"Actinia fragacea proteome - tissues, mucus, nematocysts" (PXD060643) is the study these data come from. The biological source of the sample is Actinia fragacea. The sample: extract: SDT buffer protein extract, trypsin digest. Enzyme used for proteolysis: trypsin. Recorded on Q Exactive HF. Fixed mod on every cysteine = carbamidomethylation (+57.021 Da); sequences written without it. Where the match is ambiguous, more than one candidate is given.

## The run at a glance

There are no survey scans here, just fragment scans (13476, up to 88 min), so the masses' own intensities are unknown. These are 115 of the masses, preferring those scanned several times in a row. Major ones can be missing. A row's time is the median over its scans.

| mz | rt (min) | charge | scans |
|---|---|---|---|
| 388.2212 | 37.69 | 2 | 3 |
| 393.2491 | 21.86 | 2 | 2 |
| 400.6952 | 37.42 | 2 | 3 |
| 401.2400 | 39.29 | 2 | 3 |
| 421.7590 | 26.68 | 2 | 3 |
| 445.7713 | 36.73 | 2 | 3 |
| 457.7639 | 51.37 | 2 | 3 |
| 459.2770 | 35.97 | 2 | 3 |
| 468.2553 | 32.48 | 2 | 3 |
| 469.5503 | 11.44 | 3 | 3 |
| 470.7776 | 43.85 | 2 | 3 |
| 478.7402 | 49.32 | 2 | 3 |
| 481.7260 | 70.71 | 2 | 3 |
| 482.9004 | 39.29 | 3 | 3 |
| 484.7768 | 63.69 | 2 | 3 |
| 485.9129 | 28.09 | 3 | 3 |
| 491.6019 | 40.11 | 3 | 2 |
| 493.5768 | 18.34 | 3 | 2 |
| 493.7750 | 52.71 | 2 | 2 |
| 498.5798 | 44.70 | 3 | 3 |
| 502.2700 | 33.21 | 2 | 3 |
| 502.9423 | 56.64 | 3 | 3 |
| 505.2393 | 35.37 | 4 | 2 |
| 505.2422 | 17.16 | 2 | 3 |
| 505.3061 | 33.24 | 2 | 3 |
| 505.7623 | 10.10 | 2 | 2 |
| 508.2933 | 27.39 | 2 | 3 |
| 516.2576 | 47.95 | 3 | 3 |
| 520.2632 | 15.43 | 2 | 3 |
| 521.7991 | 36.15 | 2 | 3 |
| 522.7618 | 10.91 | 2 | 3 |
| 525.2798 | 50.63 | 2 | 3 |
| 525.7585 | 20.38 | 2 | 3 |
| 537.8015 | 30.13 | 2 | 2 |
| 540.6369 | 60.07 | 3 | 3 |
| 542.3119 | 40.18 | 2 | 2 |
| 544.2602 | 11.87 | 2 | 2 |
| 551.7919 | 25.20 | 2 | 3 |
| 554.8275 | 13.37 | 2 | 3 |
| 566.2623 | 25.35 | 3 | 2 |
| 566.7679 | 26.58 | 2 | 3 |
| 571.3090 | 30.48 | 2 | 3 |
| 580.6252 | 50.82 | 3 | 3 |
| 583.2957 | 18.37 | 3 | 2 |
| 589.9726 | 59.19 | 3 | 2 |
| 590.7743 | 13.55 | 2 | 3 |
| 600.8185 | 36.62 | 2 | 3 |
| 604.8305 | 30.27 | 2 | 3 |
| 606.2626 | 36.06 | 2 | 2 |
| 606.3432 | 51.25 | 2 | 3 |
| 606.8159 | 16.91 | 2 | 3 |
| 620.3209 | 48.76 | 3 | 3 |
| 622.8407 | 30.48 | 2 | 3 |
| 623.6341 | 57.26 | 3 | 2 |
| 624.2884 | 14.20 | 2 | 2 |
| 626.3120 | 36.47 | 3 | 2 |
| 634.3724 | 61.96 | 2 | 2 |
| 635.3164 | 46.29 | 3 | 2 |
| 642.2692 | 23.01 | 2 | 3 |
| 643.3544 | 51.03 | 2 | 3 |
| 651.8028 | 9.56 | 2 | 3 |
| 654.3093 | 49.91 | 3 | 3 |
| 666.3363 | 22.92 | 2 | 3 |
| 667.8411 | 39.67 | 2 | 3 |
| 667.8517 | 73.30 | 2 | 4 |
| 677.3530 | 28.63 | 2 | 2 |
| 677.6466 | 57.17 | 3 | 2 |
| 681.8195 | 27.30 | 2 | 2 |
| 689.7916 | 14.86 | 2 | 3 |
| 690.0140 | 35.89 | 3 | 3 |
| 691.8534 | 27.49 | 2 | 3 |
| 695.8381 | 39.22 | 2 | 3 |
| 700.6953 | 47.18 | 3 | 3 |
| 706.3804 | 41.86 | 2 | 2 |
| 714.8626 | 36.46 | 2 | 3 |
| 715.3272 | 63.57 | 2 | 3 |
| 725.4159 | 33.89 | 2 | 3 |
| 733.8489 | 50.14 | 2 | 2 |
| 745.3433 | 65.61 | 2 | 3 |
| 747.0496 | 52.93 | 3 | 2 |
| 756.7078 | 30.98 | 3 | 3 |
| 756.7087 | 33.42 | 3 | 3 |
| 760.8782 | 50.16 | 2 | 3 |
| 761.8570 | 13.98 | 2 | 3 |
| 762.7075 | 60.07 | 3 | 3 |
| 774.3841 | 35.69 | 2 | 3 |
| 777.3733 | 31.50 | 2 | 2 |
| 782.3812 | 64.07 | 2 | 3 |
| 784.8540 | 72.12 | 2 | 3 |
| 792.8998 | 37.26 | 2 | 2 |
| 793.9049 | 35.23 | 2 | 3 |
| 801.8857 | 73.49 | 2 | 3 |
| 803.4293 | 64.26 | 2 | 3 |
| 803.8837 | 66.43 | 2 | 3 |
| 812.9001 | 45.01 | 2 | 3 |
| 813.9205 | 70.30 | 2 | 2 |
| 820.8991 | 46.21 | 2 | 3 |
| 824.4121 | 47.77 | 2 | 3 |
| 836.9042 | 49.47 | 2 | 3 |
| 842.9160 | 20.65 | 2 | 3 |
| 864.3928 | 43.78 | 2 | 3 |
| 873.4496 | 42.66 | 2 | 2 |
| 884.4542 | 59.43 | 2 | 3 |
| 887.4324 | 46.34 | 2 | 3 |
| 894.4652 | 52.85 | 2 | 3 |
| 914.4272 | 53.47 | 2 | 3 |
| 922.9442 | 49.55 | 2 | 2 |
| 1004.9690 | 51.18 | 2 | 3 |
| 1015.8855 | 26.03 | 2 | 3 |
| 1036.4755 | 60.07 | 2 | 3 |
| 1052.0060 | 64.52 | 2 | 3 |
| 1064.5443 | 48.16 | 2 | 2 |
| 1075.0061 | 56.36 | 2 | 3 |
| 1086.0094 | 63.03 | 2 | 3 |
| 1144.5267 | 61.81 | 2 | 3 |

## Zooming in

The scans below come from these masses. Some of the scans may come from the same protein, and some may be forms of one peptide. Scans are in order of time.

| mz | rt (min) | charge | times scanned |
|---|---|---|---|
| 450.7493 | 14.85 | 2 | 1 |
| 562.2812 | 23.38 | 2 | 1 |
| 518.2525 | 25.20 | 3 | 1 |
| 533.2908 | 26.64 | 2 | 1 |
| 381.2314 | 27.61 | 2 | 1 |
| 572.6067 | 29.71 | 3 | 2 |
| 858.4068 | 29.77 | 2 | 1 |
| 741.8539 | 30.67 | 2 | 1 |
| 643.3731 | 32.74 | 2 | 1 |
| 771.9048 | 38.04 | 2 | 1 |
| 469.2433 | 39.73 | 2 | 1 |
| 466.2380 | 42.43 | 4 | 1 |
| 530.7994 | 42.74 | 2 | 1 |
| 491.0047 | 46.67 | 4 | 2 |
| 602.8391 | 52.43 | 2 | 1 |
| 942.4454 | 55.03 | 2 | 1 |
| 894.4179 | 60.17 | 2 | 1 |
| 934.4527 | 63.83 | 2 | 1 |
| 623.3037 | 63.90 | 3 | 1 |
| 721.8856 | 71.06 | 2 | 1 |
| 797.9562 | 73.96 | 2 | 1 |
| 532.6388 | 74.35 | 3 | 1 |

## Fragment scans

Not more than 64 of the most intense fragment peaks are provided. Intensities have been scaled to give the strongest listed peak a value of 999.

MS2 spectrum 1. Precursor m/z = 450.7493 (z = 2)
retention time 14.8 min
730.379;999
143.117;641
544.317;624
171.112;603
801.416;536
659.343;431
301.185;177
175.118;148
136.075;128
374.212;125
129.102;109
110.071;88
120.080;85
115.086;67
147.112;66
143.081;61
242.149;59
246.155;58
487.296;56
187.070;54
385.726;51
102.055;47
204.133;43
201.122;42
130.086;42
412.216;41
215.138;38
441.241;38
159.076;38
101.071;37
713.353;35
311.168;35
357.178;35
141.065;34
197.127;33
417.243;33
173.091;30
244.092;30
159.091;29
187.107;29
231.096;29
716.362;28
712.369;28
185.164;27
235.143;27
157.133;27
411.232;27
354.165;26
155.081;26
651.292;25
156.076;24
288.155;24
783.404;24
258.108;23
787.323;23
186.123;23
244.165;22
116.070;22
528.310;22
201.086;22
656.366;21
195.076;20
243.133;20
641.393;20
Match: VAADGLQAR (almost certain)
From: beta-N-acetylhexosaminidase (LOC116300351, A0A6P8IF06, Actinia tenebrosa)
Ion assignments:
730.38	y(7)+
143.12	a(2)+
544.32	y(5)+
171.11	b(2)+
801.42	y(8)+
659.34	y(6)+
175.12	y(1)+
374.21	y(3)+
115.09	int. AA-CO
143.08	int. AA
242.15	b(3)+
246.16	y(2)+
487.30	y(4)+
187.07	int. AD
159.08	int. AD-CO
101.07	Q immonium
713.35	y(7)-NH3+
357.18	b(4)+
244.09	int. ADG
712.37	y(7)-H2O+
783.40	y(8)-H2O+
258.11	int. AAD

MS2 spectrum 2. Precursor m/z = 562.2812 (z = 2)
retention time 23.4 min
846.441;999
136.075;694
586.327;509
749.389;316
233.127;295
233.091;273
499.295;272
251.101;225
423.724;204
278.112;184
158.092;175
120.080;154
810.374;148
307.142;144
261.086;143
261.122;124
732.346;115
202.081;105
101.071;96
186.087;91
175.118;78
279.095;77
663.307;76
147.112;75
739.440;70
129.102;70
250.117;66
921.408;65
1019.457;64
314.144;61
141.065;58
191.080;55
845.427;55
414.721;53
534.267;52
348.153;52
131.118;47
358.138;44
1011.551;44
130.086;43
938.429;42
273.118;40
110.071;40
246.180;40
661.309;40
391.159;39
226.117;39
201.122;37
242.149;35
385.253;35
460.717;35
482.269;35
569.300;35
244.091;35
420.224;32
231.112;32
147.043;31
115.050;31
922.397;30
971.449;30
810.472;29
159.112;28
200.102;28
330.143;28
Match: YNPYSPQVR (highly likely)
From: beta-N-acetylhexosaminidase (LOC116300351, A0A6P8IF06, Actinia tenebrosa)
Ion assignments:
846.44	y(7)+
136.08	Y immonium
586.33	y(5)+
749.39	y(6)+
233.13	int. PY-CO
233.09	int. YS-H2O
499.30	y(4)+
251.10	int. YS
423.72	y(7)++
278.11	b(2)+
158.09	y(1)-NH3+
261.09	b(2)-NH3+
261.12	int. PY
101.07	Q immonium
175.12	y(1)+
250.12	a(2)+
414.72	y(7)-H2O++
348.15	int. PYS
358.14	b(3)-NH3+
226.12	int. PQ
482.27	y(4)-NH3+
569.30	y(5)-NH3+
330.14	int. PYS-H2O

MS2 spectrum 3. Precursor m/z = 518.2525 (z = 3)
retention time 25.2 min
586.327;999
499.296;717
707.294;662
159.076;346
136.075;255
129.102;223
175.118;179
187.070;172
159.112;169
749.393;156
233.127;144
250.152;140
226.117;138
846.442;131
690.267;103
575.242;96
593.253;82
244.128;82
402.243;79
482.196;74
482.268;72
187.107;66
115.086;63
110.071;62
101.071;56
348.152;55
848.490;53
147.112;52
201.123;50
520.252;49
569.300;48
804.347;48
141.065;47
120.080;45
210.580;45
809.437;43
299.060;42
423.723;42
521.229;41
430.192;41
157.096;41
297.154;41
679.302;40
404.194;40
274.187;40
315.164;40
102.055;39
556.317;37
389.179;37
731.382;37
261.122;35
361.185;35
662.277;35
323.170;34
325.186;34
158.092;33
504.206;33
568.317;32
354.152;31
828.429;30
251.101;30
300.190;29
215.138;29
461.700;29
Against scan 2, the neutral mass is about 429.19 Da heavier. Recurring here: scan 2's y(1)+, y(4)+, y(5)+, y(6)+, y(7)+ and y(7)++. Moved by the same mass: scan 2's b(2)+ to 707.29 (b(6)+ here).
Match: DADKYNPYSPQVR (almost certain)
From: beta-N-acetylhexosaminidase (LOC116300351, A0A6P8IF06, Actinia tenebrosa)
Ion assignments:
586.33	y(5)+
499.30	y(4)+
707.29	b(6)+
159.08	a(2)+
136.08	Y immonium
175.12	y(1)+
187.07	b(2)+
749.39	y(6)+
233.13	int. PY-CO
250.15	y(4)++
226.12	int. PQ
846.44	y(7)+
690.27	b(6)-NH3+
575.24	b(5)-H2O+
593.25	b(5)+
244.13	int. DK
402.24	y(3)+
482.27	y(4)-NH3+
101.07	Q immonium
348.15	int. PYS
569.30	y(5)-NH3+
804.35	b(7)+
423.72	y(7)++
521.23	int. DKYN
430.19	b(4)+
679.30	a(6)+
274.19	y(2)+
315.16	int. ADK
731.38	y(6)-H2O+
261.12	int. PY
325.19	int. PQV
158.09	y(1)-NH3+
568.32	y(5)-H2O+
354.15	b(6)++
828.43	y(7)-H2O+
251.10	int. YS

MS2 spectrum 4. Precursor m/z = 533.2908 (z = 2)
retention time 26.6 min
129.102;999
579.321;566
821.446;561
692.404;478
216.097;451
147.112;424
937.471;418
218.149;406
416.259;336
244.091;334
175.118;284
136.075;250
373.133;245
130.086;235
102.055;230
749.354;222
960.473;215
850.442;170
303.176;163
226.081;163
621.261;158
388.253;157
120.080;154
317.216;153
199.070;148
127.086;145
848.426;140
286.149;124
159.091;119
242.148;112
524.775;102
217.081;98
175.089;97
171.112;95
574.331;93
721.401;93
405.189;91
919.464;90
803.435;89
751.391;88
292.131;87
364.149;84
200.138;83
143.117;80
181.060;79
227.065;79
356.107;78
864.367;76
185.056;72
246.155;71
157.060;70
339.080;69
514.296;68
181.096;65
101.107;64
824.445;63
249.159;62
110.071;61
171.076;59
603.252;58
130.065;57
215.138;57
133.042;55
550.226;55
Match: KSEFWAVAK (almost certain)
From: beta-N-acetylhexosaminidase (LOC116300351, A0A6P8IF06, Actinia tenebrosa)
Ion assignments:
129.10	y(1)-H2O+
147.11	y(1)+
937.47	y(8)+
218.15	y(2)+
130.09	y(1)-NH3+
102.06	E immonium
749.35	b(6)+
850.44	y(7)+
388.25	y(4)+
120.08	F immonium
317.22	y(3)+
848.43	b(7)+
159.09	W immonium
242.15	int. AVA
524.78	precursor-NH3++
574.33	y(5)+
721.40	y(6)+
405.19	int. FWA
919.46	b(8)+
364.15	int. SEF
200.14	y(2)-H2O+
101.11	a(1)+
550.23	int. SEFW

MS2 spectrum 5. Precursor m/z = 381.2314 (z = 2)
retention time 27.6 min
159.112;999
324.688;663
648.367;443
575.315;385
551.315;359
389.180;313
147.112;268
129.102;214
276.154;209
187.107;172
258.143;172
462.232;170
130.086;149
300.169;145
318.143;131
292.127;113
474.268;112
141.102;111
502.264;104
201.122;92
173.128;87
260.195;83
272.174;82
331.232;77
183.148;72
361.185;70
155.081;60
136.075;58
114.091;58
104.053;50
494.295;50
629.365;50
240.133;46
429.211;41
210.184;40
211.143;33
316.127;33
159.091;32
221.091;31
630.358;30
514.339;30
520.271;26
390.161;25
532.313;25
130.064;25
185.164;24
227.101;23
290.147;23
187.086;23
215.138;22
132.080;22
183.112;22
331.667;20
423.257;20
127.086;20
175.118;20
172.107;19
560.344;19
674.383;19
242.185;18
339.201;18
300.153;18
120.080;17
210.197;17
Match: LPGYALK (almost certain)
From: beta-N-acetylhexosaminidase (LOC116300351, A0A6P8IF06, Actinia tenebrosa)
Ion assignments:
324.69	y(6)++
648.37	y(6)+
551.32	y(5)+
389.18	int. PGYA
147.11	y(1)+
129.10	y(1)-H2O+
130.09	y(1)-NH3+
318.14	int. PGY
292.13	int. GYA
474.27	a(5)+
502.26	b(5)+
260.20	y(2)+
331.23	y(3)+
183.15	a(2)+
136.08	Y immonium
494.30	y(4)+
211.14	b(2)+
242.19	y(2)-H2O+

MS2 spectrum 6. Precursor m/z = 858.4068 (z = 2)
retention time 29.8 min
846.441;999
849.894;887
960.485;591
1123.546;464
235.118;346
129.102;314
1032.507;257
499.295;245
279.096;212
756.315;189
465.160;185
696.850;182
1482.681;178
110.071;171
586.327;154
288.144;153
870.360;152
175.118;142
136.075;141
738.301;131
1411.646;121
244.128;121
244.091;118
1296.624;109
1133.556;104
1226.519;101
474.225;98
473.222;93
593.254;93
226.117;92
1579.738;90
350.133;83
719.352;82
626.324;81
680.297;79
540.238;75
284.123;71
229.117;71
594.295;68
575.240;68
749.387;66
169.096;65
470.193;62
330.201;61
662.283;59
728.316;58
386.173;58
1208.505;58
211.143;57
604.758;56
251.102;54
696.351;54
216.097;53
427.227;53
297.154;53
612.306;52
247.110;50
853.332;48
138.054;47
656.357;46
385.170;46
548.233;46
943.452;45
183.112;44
Relative to scan 3, this peptide measures about 163.06 Da heavier. Shared peaks include scan 3's y(1)+, y(4)+, y(5)+, y(6)+ and y(7)+. Shifted by that mass: that scan's b(2)+ to 350.13 (b(3)+ here), b(4)+ to 593.25 (b(5)+ here), b(5)+ to 756.32 (b(6)+ here), b(6)+ to 870.36 (b(7)+ here).
Match: YDADKYNPYSPQVR (almost certain)
From: beta-N-acetylhexosaminidase (LOC116300351, A0A6P8IF06, Actinia tenebrosa)
Ion assignments:
846.44	y(7)+
849.89	precursor-NH3++
960.49	y(8)+
1123.55	y(9)+
499.30	y(4)+
279.10	b(2)+
756.32	b(6)+
465.16	b(4)+
586.33	y(5)+
870.36	b(7)+
175.12	y(1)+
136.08	Y immonium
738.30	b(6)-H2O+
244.13	int. DK
593.25	b(5)+
226.12	int. PQ
350.13	b(3)+
719.35	y(12)++
626.32	y(10)++
575.24	b(5)-H2O+
749.39	y(6)+
728.32	a(6)+
251.10	a(2)+
853.33	b(7)-NH3+
943.45	y(8)-NH3+

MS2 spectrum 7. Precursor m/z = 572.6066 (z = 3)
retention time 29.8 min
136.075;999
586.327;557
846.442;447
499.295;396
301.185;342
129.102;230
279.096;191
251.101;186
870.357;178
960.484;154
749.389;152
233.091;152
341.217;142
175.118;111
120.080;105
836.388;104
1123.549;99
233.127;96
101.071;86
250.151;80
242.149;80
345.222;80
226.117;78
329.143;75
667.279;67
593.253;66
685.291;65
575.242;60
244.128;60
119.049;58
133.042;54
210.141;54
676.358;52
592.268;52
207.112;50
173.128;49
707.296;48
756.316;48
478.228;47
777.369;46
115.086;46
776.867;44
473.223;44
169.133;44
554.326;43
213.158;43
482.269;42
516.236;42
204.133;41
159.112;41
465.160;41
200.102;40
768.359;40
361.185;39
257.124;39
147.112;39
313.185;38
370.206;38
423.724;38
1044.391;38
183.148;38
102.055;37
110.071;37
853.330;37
Same neutral mass as scan 6, at another charge and at about the same time. The peaks in common include that scan's b(7)+, y(1)+, y(4)+, y(5)+, y(6)+, y(7)+, y(8)+ and y(9)+.
Match: YDADKYNPYSPQVR (almost certain)
From: beta-N-acetylhexosaminidase (LOC116300351, A0A6P8IF06, Actinia tenebrosa)
Ion assignments:
136.08	Y immonium
586.33	y(5)+
846.44	y(7)+
499.30	y(4)+
279.10	b(2)+
251.10	a(2)+
870.36	b(7)+
960.48	y(8)+
749.39	y(6)+
175.12	y(1)+
1123.55	y(9)+
101.07	Q immonium
250.15	y(4)++
226.12	int. PQ
593.25	b(5)+
575.24	b(5)-H2O+
244.13	int. DK
756.32	b(6)+
478.23	int. ADKY
777.37	y(13)++ isotope
776.87	y(13)++
482.27	y(4)-NH3+
465.16	b(4)+
768.36	y(13)-NH3++
423.72	y(7)++
853.33	b(7)-NH3+

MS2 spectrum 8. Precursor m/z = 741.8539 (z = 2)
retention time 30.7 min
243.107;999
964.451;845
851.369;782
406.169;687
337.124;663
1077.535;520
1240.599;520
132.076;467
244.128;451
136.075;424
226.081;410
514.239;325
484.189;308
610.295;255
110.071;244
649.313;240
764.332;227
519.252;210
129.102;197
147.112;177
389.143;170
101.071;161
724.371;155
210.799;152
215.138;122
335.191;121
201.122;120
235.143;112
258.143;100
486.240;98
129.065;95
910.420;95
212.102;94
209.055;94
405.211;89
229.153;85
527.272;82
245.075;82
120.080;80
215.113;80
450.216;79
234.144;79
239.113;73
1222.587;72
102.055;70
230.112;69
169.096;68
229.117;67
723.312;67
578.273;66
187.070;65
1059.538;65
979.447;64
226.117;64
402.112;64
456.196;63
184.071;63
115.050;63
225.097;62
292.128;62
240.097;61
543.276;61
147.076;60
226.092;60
Match: NQYLLSDAQDTSK (almost certain)
From: beta-N-acetylhexosaminidase (LOC116300351, A0A6P8IF06, Actinia tenebrosa)
Ion assignments:
243.11	b(2)+
964.45	y(9)+
851.37	y(8)+
406.17	b(3)+
1077.54	y(10)+
1240.60	y(11)+
136.08	Y immonium
226.08	b(2)-NH3+
649.31	y(6)+
764.33	y(7)+
519.25	b(4)+
129.10	y(1)-H2O+
147.11	y(1)+
389.14	b(3)-NH3+
101.07	Q immonium
335.19	y(3)+
201.12	int. LS
405.21	int. QYL
215.11	a(2)+
450.22	y(4)+
234.14	y(2)+
1222.59	y(11)-H2O+
578.27	y(5)+
187.07	int. DA
225.10	b(2)-H2O+
292.13	int. QY

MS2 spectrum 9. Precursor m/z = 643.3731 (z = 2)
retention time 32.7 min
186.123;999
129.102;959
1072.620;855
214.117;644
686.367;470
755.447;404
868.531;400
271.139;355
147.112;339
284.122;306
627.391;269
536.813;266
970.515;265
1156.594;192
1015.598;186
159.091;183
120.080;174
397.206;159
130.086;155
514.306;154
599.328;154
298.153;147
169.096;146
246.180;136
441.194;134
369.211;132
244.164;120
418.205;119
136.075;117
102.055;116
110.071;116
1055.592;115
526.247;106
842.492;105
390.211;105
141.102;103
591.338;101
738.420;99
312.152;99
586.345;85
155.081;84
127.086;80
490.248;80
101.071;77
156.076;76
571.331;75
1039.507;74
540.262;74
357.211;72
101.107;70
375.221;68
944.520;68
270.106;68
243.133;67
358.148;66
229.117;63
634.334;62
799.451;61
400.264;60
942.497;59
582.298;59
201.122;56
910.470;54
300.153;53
Match: NVGFIQLNRPK (almost certain)
From: Enoyl-CoA hydratase, mitochondrial (LOC116298439, A0A6P8IBE5, Actinia tenebrosa)
Ion assignments:
186.12	a(2)+
129.10	y(1)-H2O+
1072.62	y(9)+
214.12	b(2)+
755.45	y(6)+
868.53	y(7)+
271.14	b(3)+
147.11	y(1)+
627.39	y(5)+
536.81	y(9)++
1015.60	y(8)+
120.08	F immonium
130.09	y(1)-NH3+
514.31	y(4)+
244.16	y(2)+
418.21	b(4)+
1055.59	y(9)-NH3+
390.21	a(4)+
738.42	y(6)-NH3+
586.35	y(10)++
101.07	Q immonium
101.11	K immonium
400.26	y(3)+
Another precursor seems to contribute: KWGNIPVDEVK, 2+, precursor 642.85. Ions: y(2)+ 246.18, y(3)+ 375.22, y(4)+ 490.25, b(5)+ 599.33, y(6)+ 686.37, y(7)+ 799.45, b(8)+ 910.47, y(9)+ 970.52, y(10)+ 1156.59

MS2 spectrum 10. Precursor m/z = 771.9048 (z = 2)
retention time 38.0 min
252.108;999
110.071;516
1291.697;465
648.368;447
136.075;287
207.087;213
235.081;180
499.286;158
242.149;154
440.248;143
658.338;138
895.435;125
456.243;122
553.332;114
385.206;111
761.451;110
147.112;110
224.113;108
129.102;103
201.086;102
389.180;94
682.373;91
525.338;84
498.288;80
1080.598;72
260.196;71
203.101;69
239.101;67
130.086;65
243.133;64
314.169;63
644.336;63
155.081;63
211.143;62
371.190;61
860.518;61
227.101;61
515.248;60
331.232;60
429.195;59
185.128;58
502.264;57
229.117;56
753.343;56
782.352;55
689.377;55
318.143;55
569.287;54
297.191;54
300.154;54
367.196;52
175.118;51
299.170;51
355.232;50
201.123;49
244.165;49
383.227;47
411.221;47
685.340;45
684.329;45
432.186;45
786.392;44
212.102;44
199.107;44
Compared with scan 5, the neutral mass is about 781.35 Da heavier. The peaks in common include scan 5's y(1)+, y(2)+, y(3)+ and y(6)+.
Match: HNPNGYVLPGYALK (almost certain)
From: beta-N-acetylhexosaminidase (LOC116300351, A0A6P8IF06, Actinia tenebrosa)
Ion assignments:
252.11	b(2)+
110.07	H immonium
1291.70	y(12)+
648.37	y(6)+
136.08	Y immonium
235.08	b(2)-NH3+
895.44	b(8)+
761.45	y(7)+
147.11	y(1)+
224.11	a(2)+
129.10	y(1)-H2O+
389.18	int. PGYA
1080.60	y(10)+
260.20	y(2)+
130.09	y(1)-NH3+
644.34	int. PNGYVL
155.08	int. PG
211.14	int. LP
860.52	y(8)+
331.23	y(3)+
185.13	int. AL
502.26	int. PGYAL
782.35	b(7)+
318.14	int. PGY
432.19	int. PNGY
212.10	int. NP

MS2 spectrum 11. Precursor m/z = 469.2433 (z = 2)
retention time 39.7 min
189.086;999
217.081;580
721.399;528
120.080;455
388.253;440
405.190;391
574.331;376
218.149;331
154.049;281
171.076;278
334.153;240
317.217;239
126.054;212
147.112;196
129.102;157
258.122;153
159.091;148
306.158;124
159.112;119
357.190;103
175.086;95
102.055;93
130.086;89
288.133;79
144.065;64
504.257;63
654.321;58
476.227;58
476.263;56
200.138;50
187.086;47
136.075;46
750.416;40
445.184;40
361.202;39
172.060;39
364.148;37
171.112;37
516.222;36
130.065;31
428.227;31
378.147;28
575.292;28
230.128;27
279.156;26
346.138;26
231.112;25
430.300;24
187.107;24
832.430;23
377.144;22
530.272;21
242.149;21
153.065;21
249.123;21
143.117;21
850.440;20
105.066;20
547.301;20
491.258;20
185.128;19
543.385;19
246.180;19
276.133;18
Against scan 4, this peptide measures about 128.10 Da lighter. Shared peaks include that scan's y(1)+, y(2)+, y(3)+, y(4)+, y(5)+, y(6)+ and y(7)+.
Match: SEFWAVAK (almost certain)
From: beta-N-acetylhexosaminidase (LOC116300351, A0A6P8IF06, Actinia tenebrosa)
Ion assignments:
189.09	a(2)+
217.08	b(2)+
721.40	y(6)+
120.08	F immonium
388.25	y(4)+
405.19	int. FWA
574.33	y(5)+
218.15	y(2)+
334.15	int. FW
317.22	y(3)+
147.11	y(1)+
129.10	y(1)-H2O+
258.12	int. WA
159.09	W immonium
306.16	int. FW-CO
357.19	int. WAV
102.06	E immonium
130.09	y(1)-NH3+
504.26	int. FWAV
200.14	y(2)-H2O+
361.20	y(6)++
364.15	b(3)+
171.11	int. AV
428.23	int. WAVA
230.13	int. WA-CO
279.16	y(5)-NH3++
346.14	b(3)-H2O+
832.43	y(7)-H2O+
242.15	int. AVA
143.12	int. AV-CO
850.44	y(7)+

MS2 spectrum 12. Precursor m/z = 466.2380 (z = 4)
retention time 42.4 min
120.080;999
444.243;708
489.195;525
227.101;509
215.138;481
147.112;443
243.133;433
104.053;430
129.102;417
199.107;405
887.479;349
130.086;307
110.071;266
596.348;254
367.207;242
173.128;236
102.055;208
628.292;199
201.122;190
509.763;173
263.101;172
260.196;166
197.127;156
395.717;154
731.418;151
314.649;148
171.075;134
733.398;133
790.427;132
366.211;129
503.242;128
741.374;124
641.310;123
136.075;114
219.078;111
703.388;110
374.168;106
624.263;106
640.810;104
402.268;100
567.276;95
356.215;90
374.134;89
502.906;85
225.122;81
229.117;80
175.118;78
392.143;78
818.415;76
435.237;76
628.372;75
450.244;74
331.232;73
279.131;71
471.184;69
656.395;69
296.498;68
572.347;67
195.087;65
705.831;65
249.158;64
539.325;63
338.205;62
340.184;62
Match: EIIPEFDMPGHGHAAIK (almost certain)
From: beta-N-acetylhexosaminidase (LOC116300351, A0A6P8IF06, Actinia tenebrosa)
Ion assignments:
120.08	F immonium
444.24	y(9)++
489.20	int. PEFD
227.10	int. PE
215.14	a(2)+
147.11	y(1)+
243.13	b(2)+
104.05	M immonium
129.10	y(1)-H2O+
199.11	int. PE-CO
887.48	y(9)+
130.09	y(1)-NH3+
110.07	H immonium
596.35	y(6)+
367.21	y(7)++
102.06	a(1)+
509.76	y(10)++
263.10	int. FD
260.20	y(2)+
395.72	y(8)++
790.43	y(8)+
503.24	y(14)+++ isotope
641.31	y(12)++ isotope
374.17	int. PEF
640.81	y(12)++
402.27	y(4)+
567.28	y(11)++
356.22	b(3)+
374.13	int. EFD-H2O
502.91	y(14)+++
225.12	b(2)-H2O+
392.14	int. EFD
331.23	y(3)+
296.50	y(9)+++
195.09	int. GH
539.33	y(5)+
338.21	b(3)-H2O+
340.18	int. IPE

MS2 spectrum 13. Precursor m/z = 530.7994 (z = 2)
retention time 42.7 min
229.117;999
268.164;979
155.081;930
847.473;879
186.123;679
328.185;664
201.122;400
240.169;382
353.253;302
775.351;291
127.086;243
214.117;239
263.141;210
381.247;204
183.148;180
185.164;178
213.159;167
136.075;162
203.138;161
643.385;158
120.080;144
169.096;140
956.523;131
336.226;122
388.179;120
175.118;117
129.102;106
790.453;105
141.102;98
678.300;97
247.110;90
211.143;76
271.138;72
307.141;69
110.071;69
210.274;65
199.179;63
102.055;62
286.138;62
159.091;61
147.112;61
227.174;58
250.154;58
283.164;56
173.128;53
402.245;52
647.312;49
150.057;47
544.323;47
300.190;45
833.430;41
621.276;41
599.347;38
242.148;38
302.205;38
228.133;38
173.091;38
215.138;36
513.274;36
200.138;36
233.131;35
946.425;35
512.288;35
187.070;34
Against scan 9, the neutral mass is about 225.15 Da lighter. Shared peaks include that scan's b(2)+ and b(3)+. Moved by the same mass: that scan's y(3)+ to 175.12 (y(1)+ here), y(5)+ to 402.25 (y(3)+ here), y(7)+ to 643.39 (y(5)+ here), y(8)+ to 790.45 (y(6)+ here), y(9)+ to 847.47 (y(7)+ here).
Match: NVGFIQLNR (almost certain)
From: Enoyl-CoA hydratase, mitochondrial (LOC116298439, A0A6P8IBE5, Actinia tenebrosa)
Ion assignments:
847.47	y(7)+
186.12	a(2)+
214.12	b(2)+
643.39	y(5)+
120.08	F immonium
175.12	y(1)+
790.45	y(6)+
271.14	b(3)+
402.25	y(3)+
513.27	b(5)-H2O+
512.29	y(4)-H2O+

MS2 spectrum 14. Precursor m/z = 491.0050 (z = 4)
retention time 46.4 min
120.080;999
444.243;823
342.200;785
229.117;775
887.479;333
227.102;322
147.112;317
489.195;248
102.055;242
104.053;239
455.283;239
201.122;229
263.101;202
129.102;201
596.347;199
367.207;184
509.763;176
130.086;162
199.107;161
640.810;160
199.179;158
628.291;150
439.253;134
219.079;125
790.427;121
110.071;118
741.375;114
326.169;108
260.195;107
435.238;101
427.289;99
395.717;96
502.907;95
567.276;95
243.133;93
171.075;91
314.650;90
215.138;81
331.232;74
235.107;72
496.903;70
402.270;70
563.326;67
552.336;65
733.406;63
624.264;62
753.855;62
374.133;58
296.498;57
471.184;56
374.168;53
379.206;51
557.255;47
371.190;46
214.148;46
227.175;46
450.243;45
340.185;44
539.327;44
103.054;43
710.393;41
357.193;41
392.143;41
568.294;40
Compared with scan 12, this peptide measures about 99.07 Da heavier. Recurring here: that scan's y(8)++, y(9)+, y(9)++, y(9)+++, y(10)++, y(11)++, y(12)++ and y(14)+++. Moved by the same mass: that scan's b(2)+ to 342.20 (b(3)+ here), b(3)+ to 455.28 (b(4)+ here).
Match: VEIIPEFDMPGHGHAAIK (almost certain)
From: beta-N-acetylhexosaminidase (LOC116300351, A0A6P8IF06, Actinia tenebrosa)
Ion assignments:
120.08	F immonium
444.24	y(9)++
342.20	b(3)+
229.12	b(2)+
887.48	y(9)+
227.10	int. PE
147.11	y(1)+
489.20	int. PEFD
102.06	E immonium
104.05	M immonium
455.28	b(4)+
201.12	a(2)+
263.10	int. FD
129.10	y(1)-H2O+
596.35	y(6)+
367.21	y(7)++
509.76	y(10)++
130.09	y(1)-NH3+
199.11	int. PE-CO
640.81	y(12)++
199.18	int. II-CO
790.43	y(8)+
110.07	H immonium
260.20	y(2)+
427.29	a(4)+
395.72	y(8)++
502.91	y(14)+++
567.28	y(11)++
243.13	int. EI
215.14	int. EI-CO
331.23	y(3)+
235.11	int. FD-CO
402.27	y(4)+
552.34	b(5)+
733.41	y(7)+
753.86	y(14)++
374.13	int. EFD-H2O
296.50	y(9)+++
374.17	int. PEF
557.26	int. PGHGHA
227.18	int. II
340.19	int. IPE
539.33	y(5)+
392.14	int. EFD

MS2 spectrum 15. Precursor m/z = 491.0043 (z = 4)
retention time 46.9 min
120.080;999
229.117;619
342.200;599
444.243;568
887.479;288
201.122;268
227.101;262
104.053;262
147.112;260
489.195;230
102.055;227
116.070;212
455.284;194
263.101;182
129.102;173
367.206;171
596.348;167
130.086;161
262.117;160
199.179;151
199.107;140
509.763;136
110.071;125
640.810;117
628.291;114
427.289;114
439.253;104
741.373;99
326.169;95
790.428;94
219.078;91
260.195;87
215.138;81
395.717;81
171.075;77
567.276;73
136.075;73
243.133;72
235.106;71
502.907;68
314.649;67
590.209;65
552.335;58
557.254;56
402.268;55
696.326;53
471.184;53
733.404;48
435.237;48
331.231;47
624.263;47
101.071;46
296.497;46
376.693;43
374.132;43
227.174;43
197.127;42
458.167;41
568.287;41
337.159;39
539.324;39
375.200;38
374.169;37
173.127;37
The same precursor as scan 14. Shared peaks include scan 14's y(8)++, y(9)+, y(9)++, y(9)+++, y(10)++, y(11)++, y(12)++ and y(14)+++.
Match: VEIIPEFDMPGHGHAAIK (almost certain)
From: beta-N-acetylhexosaminidase (LOC116300351, A0A6P8IF06, Actinia tenebrosa)
Ion assignments:
120.08	F immonium
229.12	b(2)+
342.20	b(3)+
444.24	y(9)++
887.48	y(9)+
201.12	a(2)+
227.10	int. PE
104.05	M immonium
147.11	y(1)+
489.20	int. PEFD
102.06	E immonium
455.28	b(4)+
263.10	int. FD
129.10	y(1)-H2O+
367.21	y(7)++
596.35	y(6)+
130.09	y(1)-NH3+
199.18	int. II-CO
199.11	int. PE-CO
509.76	y(10)++
110.07	H immonium
640.81	y(12)++
427.29	a(4)+
790.43	y(8)+
260.20	y(2)+
215.14	int. EI-CO
395.72	y(8)++
567.28	y(11)++
243.13	int. EI
235.11	int. FD-CO
502.91	y(14)+++
552.34	b(5)+
557.25	int. PGHGHA
402.27	y(4)+
696.33	y(13)-H2O++
733.40	y(7)+
331.23	y(3)+
296.50	y(9)+++
227.17	int. II
337.16	int. GHAA
539.32	y(5)+
374.17	int. PEF

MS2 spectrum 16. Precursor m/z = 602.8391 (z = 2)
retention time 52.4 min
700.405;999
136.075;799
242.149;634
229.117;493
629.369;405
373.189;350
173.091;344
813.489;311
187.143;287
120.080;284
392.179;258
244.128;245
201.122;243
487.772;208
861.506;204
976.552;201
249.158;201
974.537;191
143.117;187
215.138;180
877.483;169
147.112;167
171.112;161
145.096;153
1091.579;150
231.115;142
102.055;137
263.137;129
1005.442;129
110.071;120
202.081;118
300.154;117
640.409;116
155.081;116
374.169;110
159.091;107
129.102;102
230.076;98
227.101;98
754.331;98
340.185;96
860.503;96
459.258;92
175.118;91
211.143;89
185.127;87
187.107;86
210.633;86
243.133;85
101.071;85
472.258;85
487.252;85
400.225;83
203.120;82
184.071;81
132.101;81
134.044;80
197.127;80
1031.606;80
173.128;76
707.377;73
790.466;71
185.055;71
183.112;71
Match: LDYIAGNLGLR (almost certain)
From: beta-N-acetylhexosaminidase (LOC116300351, A0A6P8IF06, Actinia tenebrosa)
Ion assignments:
700.41	y(7)+
136.08	Y immonium
242.15	int. IAG
229.12	b(2)+
629.37	y(6)+
813.49	y(8)+
392.18	b(3)+
201.12	a(2)+
976.55	y(9)+
1091.58	y(10)+
374.17	b(3)-H2O+
175.12	y(1)+
487.25	b(4)-H2O+

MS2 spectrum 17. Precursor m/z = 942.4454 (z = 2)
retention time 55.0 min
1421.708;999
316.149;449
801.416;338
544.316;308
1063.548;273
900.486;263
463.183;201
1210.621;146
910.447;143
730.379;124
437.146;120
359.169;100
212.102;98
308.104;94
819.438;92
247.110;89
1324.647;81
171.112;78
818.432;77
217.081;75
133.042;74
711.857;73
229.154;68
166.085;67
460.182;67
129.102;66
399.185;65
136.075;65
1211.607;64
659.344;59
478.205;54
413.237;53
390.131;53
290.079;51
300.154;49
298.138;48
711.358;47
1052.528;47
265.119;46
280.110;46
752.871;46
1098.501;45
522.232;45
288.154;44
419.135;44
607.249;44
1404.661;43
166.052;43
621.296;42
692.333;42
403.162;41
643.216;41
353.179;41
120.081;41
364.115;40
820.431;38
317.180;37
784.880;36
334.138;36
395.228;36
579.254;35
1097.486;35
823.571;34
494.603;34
Against scan 1, the neutral mass is about 983.39 Da heavier. Recurring here: scan 1's y(5)+, y(6)+, y(7)+ and y(8)+.
Match: TDVM[+15.9949]PNFYVAADGLQAR (highly likely)
From: beta-N-acetylhexosaminidase (LOC116300351, A0A6P8IF06, Actinia tenebrosa)
Ion assignments:
1421.71	y(13)+
316.15	b(3)+
801.42	y(8)+
544.32	y(5)+
1063.55	y(10)+
900.49	y(9)+
463.18	b(4)+
1210.62	y(11)+
910.45	precursor-CH4SO++
730.38	y(7)+
359.17	int. PNF
212.10	int. PN
247.11	int. VM[+15.9949]
1324.65	y(12)+
171.11	int. VA
217.08	b(2)+
711.86	y(13)++ isotope
399.19	b(4)-CH4SO+
136.08	Y immonium
659.34	y(6)+
298.14	b(3)-H2O+
711.36	y(13)++
522.23	int. PNFY
288.15	a(3)+
621.30	int. PNFYV
692.33	int. PNFYVA
120.08	F immonium
784.88	y(14)++

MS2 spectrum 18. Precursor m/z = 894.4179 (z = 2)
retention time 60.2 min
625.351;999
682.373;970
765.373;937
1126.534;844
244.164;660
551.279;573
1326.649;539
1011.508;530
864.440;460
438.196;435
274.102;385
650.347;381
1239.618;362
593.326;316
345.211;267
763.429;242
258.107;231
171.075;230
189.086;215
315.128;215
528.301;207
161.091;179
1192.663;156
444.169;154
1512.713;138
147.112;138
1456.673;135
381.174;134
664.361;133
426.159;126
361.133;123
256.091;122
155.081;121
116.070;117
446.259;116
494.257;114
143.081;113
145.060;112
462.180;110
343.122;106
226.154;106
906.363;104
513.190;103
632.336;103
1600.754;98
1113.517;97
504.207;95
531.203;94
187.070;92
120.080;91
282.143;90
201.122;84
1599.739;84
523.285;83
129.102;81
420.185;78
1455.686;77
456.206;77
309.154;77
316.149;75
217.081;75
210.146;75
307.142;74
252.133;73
Match: STSGESLDFVGDFTTPK (almost certain)
From: beta-N-acetylhexosaminidase (LOC116300351, A0A6P8IF06, Actinia tenebrosa)
Ion assignments:
765.37	y(7)+
1126.53	y(10)+
244.16	y(2)+
1326.65	y(12)+
1011.51	y(9)+
864.44	y(8)+
274.10	int. SGE
1239.62	y(11)+
593.33	y(5)+
345.21	y(3)+
258.11	b(3)-H2O+
171.08	b(2)-H2O+
189.09	b(2)+
315.13	b(4)-H2O+
161.09	a(2)+
444.17	b(5)-H2O+
1512.71	y(14)+
147.11	y(1)+
361.13	int. SGES
256.09	int. SGE-H2O
446.26	y(4)+
145.06	int. SG
462.18	b(5)+
226.15	y(2)-H2O+
1600.75	y(15)+ isotope
531.20	b(6)-H2O+
187.07	int. GE
120.08	F immonium
201.12	int. SL
1599.74	y(15)+
129.10	y(1)-H2O+
1455.69	y(13)+
316.15	int. SLD
217.08	int. ES

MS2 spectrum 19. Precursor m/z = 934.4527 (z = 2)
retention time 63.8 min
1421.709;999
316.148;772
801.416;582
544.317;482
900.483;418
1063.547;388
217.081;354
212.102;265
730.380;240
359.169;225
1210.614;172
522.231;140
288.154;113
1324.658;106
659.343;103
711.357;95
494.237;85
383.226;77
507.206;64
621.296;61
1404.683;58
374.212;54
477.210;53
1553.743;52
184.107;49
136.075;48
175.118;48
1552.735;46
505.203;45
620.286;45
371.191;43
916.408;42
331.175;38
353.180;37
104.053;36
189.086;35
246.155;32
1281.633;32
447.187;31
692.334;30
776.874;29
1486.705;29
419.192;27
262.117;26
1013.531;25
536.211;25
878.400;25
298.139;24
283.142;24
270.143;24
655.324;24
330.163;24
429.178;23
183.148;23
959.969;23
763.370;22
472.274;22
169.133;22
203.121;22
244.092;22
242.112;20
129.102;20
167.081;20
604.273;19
Compared with scan 17, the neutral mass is about 15.99 Da lighter. The peaks in common include scan 17's y(7)+, y(8)+, y(9)+, y(10)+, y(11)+, y(12)+, y(13)+ and y(13)++. Moved by the same mass, divided by the ion's charge: that scan's b(4)+ to 447.19, y(14)++ to 776.87.
Match: TDVMPNFYVAADGLQAR (almost certain)
From: beta-N-acetylhexosaminidase (LOC116300351, A0A6P8IF06, Actinia tenebrosa)
Ion assignments:
1421.71	y(13)+
316.15	b(3)+
801.42	y(8)+
544.32	y(5)+
900.48	y(9)+
1063.55	y(10)+
217.08	b(2)+
212.10	int. PN
730.38	y(7)+
359.17	int. PNF
1210.61	y(11)+
522.23	int. PNFY
288.15	a(3)+
1324.66	y(12)+
659.34	y(6)+
711.36	y(13)++
621.30	int. PNFYV
1404.68	y(13)-NH3+
374.21	y(3)+
1553.74	y(14)+ isotope
184.11	int. PN-CO
136.08	Y immonium
175.12	y(1)+
1552.74	y(14)+
104.05	M immonium
189.09	a(2)+
246.16	y(2)+
447.19	b(4)+
692.33	int. PNFYVA
776.87	y(14)++
419.19	a(4)+
262.12	int. NF
298.14	b(3)-H2O+
429.18	b(4)-H2O+
244.09	int. ADG

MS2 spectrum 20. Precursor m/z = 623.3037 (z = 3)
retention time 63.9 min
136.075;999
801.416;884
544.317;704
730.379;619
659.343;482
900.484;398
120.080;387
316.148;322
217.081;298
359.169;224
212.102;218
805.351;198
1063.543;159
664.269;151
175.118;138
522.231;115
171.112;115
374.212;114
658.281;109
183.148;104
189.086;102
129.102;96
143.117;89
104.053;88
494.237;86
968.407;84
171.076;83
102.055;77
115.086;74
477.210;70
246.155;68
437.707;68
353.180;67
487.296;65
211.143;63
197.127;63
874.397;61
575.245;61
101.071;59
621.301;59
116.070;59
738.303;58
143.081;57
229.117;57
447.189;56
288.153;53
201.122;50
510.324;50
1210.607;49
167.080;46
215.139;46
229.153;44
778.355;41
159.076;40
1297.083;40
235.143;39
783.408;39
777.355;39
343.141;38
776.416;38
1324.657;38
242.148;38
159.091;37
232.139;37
The same neutral mass as scan 19, at another charge and at about the same time. Recurring here: that scan's y(5)+, y(6)+, y(7)+, y(8)+, y(9)+, y(10)+, y(11)+ and y(12)+.
Match: TDVMPNFYVAADGLQAR (almost certain)
From: beta-N-acetylhexosaminidase (LOC116300351, A0A6P8IF06, Actinia tenebrosa)
Ion assignments:
136.08	Y immonium
801.42	y(8)+
544.32	y(5)+
730.38	y(7)+
659.34	y(6)+
900.48	y(9)+
120.08	F immonium
316.15	b(3)+
217.08	b(2)+
359.17	int. PNF
212.10	int. PN
805.35	b(7)+
1063.54	y(10)+
175.12	y(1)+
522.23	int. PNFY
171.11	int. VA
374.21	y(3)+
658.28	b(6)+
189.09	a(2)+
143.12	int. VA-CO
104.05	M immonium
968.41	b(8)+
115.09	int. AA-CO
246.16	y(2)+
487.30	y(4)+
101.07	Q immonium
621.30	int. PNFYV
143.08	int. AA
447.19	b(4)+
288.15	a(3)+
1210.61	y(11)+
783.41	y(8)-H2O+
777.36	a(7)+
343.14	int. MPN
1324.66	y(12)+
242.15	int. LQ

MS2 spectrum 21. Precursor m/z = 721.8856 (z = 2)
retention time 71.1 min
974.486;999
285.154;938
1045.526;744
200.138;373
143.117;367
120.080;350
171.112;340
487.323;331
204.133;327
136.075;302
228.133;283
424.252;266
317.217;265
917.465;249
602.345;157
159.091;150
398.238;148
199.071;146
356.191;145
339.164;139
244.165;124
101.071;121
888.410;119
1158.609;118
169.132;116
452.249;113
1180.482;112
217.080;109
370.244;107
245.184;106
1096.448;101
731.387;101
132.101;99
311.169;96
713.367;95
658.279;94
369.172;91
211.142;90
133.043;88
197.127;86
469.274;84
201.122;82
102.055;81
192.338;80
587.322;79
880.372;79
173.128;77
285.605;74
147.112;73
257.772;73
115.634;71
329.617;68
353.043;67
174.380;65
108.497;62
Match: GLNLAGWEDGLLGK (almost certain)
From: a variant or close relative of beta-N-acetylhexosaminidase (LOC116300351, A0A6P8IF06, Actinia tenebrosa)
Ion assignments:
974.49	y(9)+
285.15	b(3)+
1045.53	y(10)+
200.14	int. LN-CO
143.12	a(2)+
171.11	b(2)+
487.32	y(5)+
204.13	y(2)+
228.13	int. LN
317.22	y(3)+
917.47	y(8)+
602.35	y(6)+
159.09	W immonium
398.24	b(4)+
356.19	int. NLAG
1158.61	y(11)+
452.25	b(5)-NH3+
370.24	a(4)+
731.39	y(7)+
713.37	precursor-NH3++
469.27	b(5)+
102.06	E immonium
147.11	y(1)+

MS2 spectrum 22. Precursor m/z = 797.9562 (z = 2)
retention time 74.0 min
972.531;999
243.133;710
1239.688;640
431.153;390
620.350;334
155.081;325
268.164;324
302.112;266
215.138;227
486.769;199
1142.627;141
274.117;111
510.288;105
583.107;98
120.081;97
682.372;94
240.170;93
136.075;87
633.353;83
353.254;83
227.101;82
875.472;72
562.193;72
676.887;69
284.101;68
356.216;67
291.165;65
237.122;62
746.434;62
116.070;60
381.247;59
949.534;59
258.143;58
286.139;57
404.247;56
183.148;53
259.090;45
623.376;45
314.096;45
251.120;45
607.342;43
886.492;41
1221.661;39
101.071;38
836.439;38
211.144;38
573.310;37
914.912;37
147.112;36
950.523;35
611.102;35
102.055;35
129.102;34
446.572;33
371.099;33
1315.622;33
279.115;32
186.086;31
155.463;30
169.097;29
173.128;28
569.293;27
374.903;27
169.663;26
Match: LEIPGLPELTQIGSK (almost certain)
From: a variant or close relative of beta-N-acetylhexosaminidase (LOC116300351, A0A6P8IF06, Actinia tenebrosa)
Ion assignments:
972.53	y(9)+
243.13	b(2)+
1239.69	y(12)+
620.35	y(12)++
155.08	int. PG
268.16	int. IPG
215.14	a(2)+
486.77	y(9)++
1142.63	y(11)+
510.29	b(5)+
682.37	int. PELTQI
633.35	y(6)+
227.10	int. PE
875.47	y(8)+
676.89	y(13)++
356.22	b(3)+
291.17	y(3)+
746.43	y(7)+
381.25	int. IPGL
258.14	int. IGS
404.25	y(4)+
183.15	int. IP-CO
623.38	b(6)+
607.34	int. PGLPEL
1221.66	y(12)-H2O+
101.07	Q immonium
211.14	int. IP
147.11	y(1)+
102.06	E immonium
129.10	y(1)-H2O+
569.29	int. PELTQ

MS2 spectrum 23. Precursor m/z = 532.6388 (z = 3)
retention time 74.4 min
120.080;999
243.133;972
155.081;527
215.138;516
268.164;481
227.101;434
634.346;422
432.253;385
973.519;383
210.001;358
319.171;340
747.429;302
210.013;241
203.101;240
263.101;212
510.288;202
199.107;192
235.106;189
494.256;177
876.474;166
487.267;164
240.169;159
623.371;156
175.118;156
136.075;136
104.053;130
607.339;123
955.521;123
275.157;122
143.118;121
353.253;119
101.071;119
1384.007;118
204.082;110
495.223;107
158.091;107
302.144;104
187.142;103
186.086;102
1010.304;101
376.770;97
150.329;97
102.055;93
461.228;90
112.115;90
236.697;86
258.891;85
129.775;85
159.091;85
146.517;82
Match: LEIPGLPELTTIGSR (almost certain)
From: beta-N-acetylhexosaminidase (LOC116300351, A0A6P8IF06, Actinia tenebrosa)
Ion assignments:
243.13	b(2)+
155.08	int. PG
215.14	a(2)+
268.16	int. IPG
227.10	int. PE
634.35	y(6)+
432.25	y(4)+
973.52	y(9)+
319.17	y(3)+
747.43	y(7)+
203.10	int. TT
510.29	b(5)+
199.11	int. PE-CO
494.26	int. PGLPE
876.47	y(8)+
487.27	y(9)++
623.37	b(6)+
175.12	y(1)+
607.34	int. PGLPEL
955.52	y(9)-H2O+
158.09	y(1)-NH3+
302.14	y(3)-NH3+
102.06	E immonium

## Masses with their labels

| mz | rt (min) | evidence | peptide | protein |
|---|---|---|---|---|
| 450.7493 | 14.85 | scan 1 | VAADGLQAR | beta-N-acetylhexosaminidase (A0A6P8IF06) |
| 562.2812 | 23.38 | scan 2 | YNPYSPQVR | beta-N-acetylhexosaminidase (A0A6P8IF06) |
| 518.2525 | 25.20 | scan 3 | DADKYNPYSPQVR | beta-N-acetylhexosaminidase (A0A6P8IF06) |
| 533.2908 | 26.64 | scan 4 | KSEFWAVAK | beta-N-acetylhexosaminidase (A0A6P8IF06) |
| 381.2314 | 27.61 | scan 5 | LPGYALK | beta-N-acetylhexosaminidase (A0A6P8IF06) |
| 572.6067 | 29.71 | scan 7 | YDADKYNPYSPQVR | beta-N-acetylhexosaminidase (A0A6P8IF06) |
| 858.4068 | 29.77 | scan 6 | YDADKYNPYSPQVR | beta-N-acetylhexosaminidase (A0A6P8IF06) |
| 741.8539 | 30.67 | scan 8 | NQYLLSDAQDTSK | beta-N-acetylhexosaminidase (A0A6P8IF06) |
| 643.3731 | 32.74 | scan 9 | NVGFIQLNRPK | Enoyl-CoA hydratase, mitochondrial (A0A6P8IBE5) |
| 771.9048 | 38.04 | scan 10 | HNPNGYVLPGYALK | beta-N-acetylhexosaminidase (A0A6P8IF06) |
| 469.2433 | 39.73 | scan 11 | SEFWAVAK | beta-N-acetylhexosaminidase (A0A6P8IF06) |
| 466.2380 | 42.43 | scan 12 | EIIPEFDMPGHGHAAIK | beta-N-acetylhexosaminidase (A0A6P8IF06) |
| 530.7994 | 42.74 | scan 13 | NVGFIQLNR | Enoyl-CoA hydratase, mitochondrial (A0A6P8IBE5) |
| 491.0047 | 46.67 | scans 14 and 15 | VEIIPEFDMPGHGHAAIK | beta-N-acetylhexosaminidase (A0A6P8IF06) |
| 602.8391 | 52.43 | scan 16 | LDYIAGNLGLR | beta-N-acetylhexosaminidase (A0A6P8IF06) |
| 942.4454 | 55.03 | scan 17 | TDVM[+15.9949]PNFYVAADGLQAR | beta-N-acetylhexosaminidase (A0A6P8IF06) |
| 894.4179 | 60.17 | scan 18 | STSGESLDFVGDFTTPK | beta-N-acetylhexosaminidase (A0A6P8IF06) |
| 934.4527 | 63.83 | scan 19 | TDVMPNFYVAADGLQAR | beta-N-acetylhexosaminidase (A0A6P8IF06) |
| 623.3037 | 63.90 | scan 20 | TDVMPNFYVAADGLQAR | beta-N-acetylhexosaminidase (A0A6P8IF06) |
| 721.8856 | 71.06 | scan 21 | GLNLAGWEDGLLGK | a variant or close relative of beta-N-acetylhexosaminidase (A0A6P8IF06) |
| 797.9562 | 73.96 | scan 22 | LEIPGLPELTQIGSK | a variant or close relative of beta-N-acetylhexosaminidase (A0A6P8IF06) |
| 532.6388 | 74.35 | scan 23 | LEIPGLPELTTIGSR | beta-N-acetylhexosaminidase (A0A6P8IF06) |

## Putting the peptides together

- Scans 1, 2, 3, 4, 5, 6, 7, 8, 10, 11, 12, 14, 15, 16, 17, 18, 19, 20, 21, 22 and 23: 17 peptides of beta-N-acetylhexosaminidase (LOC116300351, A0A6P8IF06, Actinia tenebrosa) or of its close relatives.
- Scans 9 and 13: 2 peptides of Enoyl-CoA hydratase, mitochondrial (LOC116298439, A0A6P8IBE5, Actinia tenebrosa). These scans cover residues 50-60 of its 294 residues.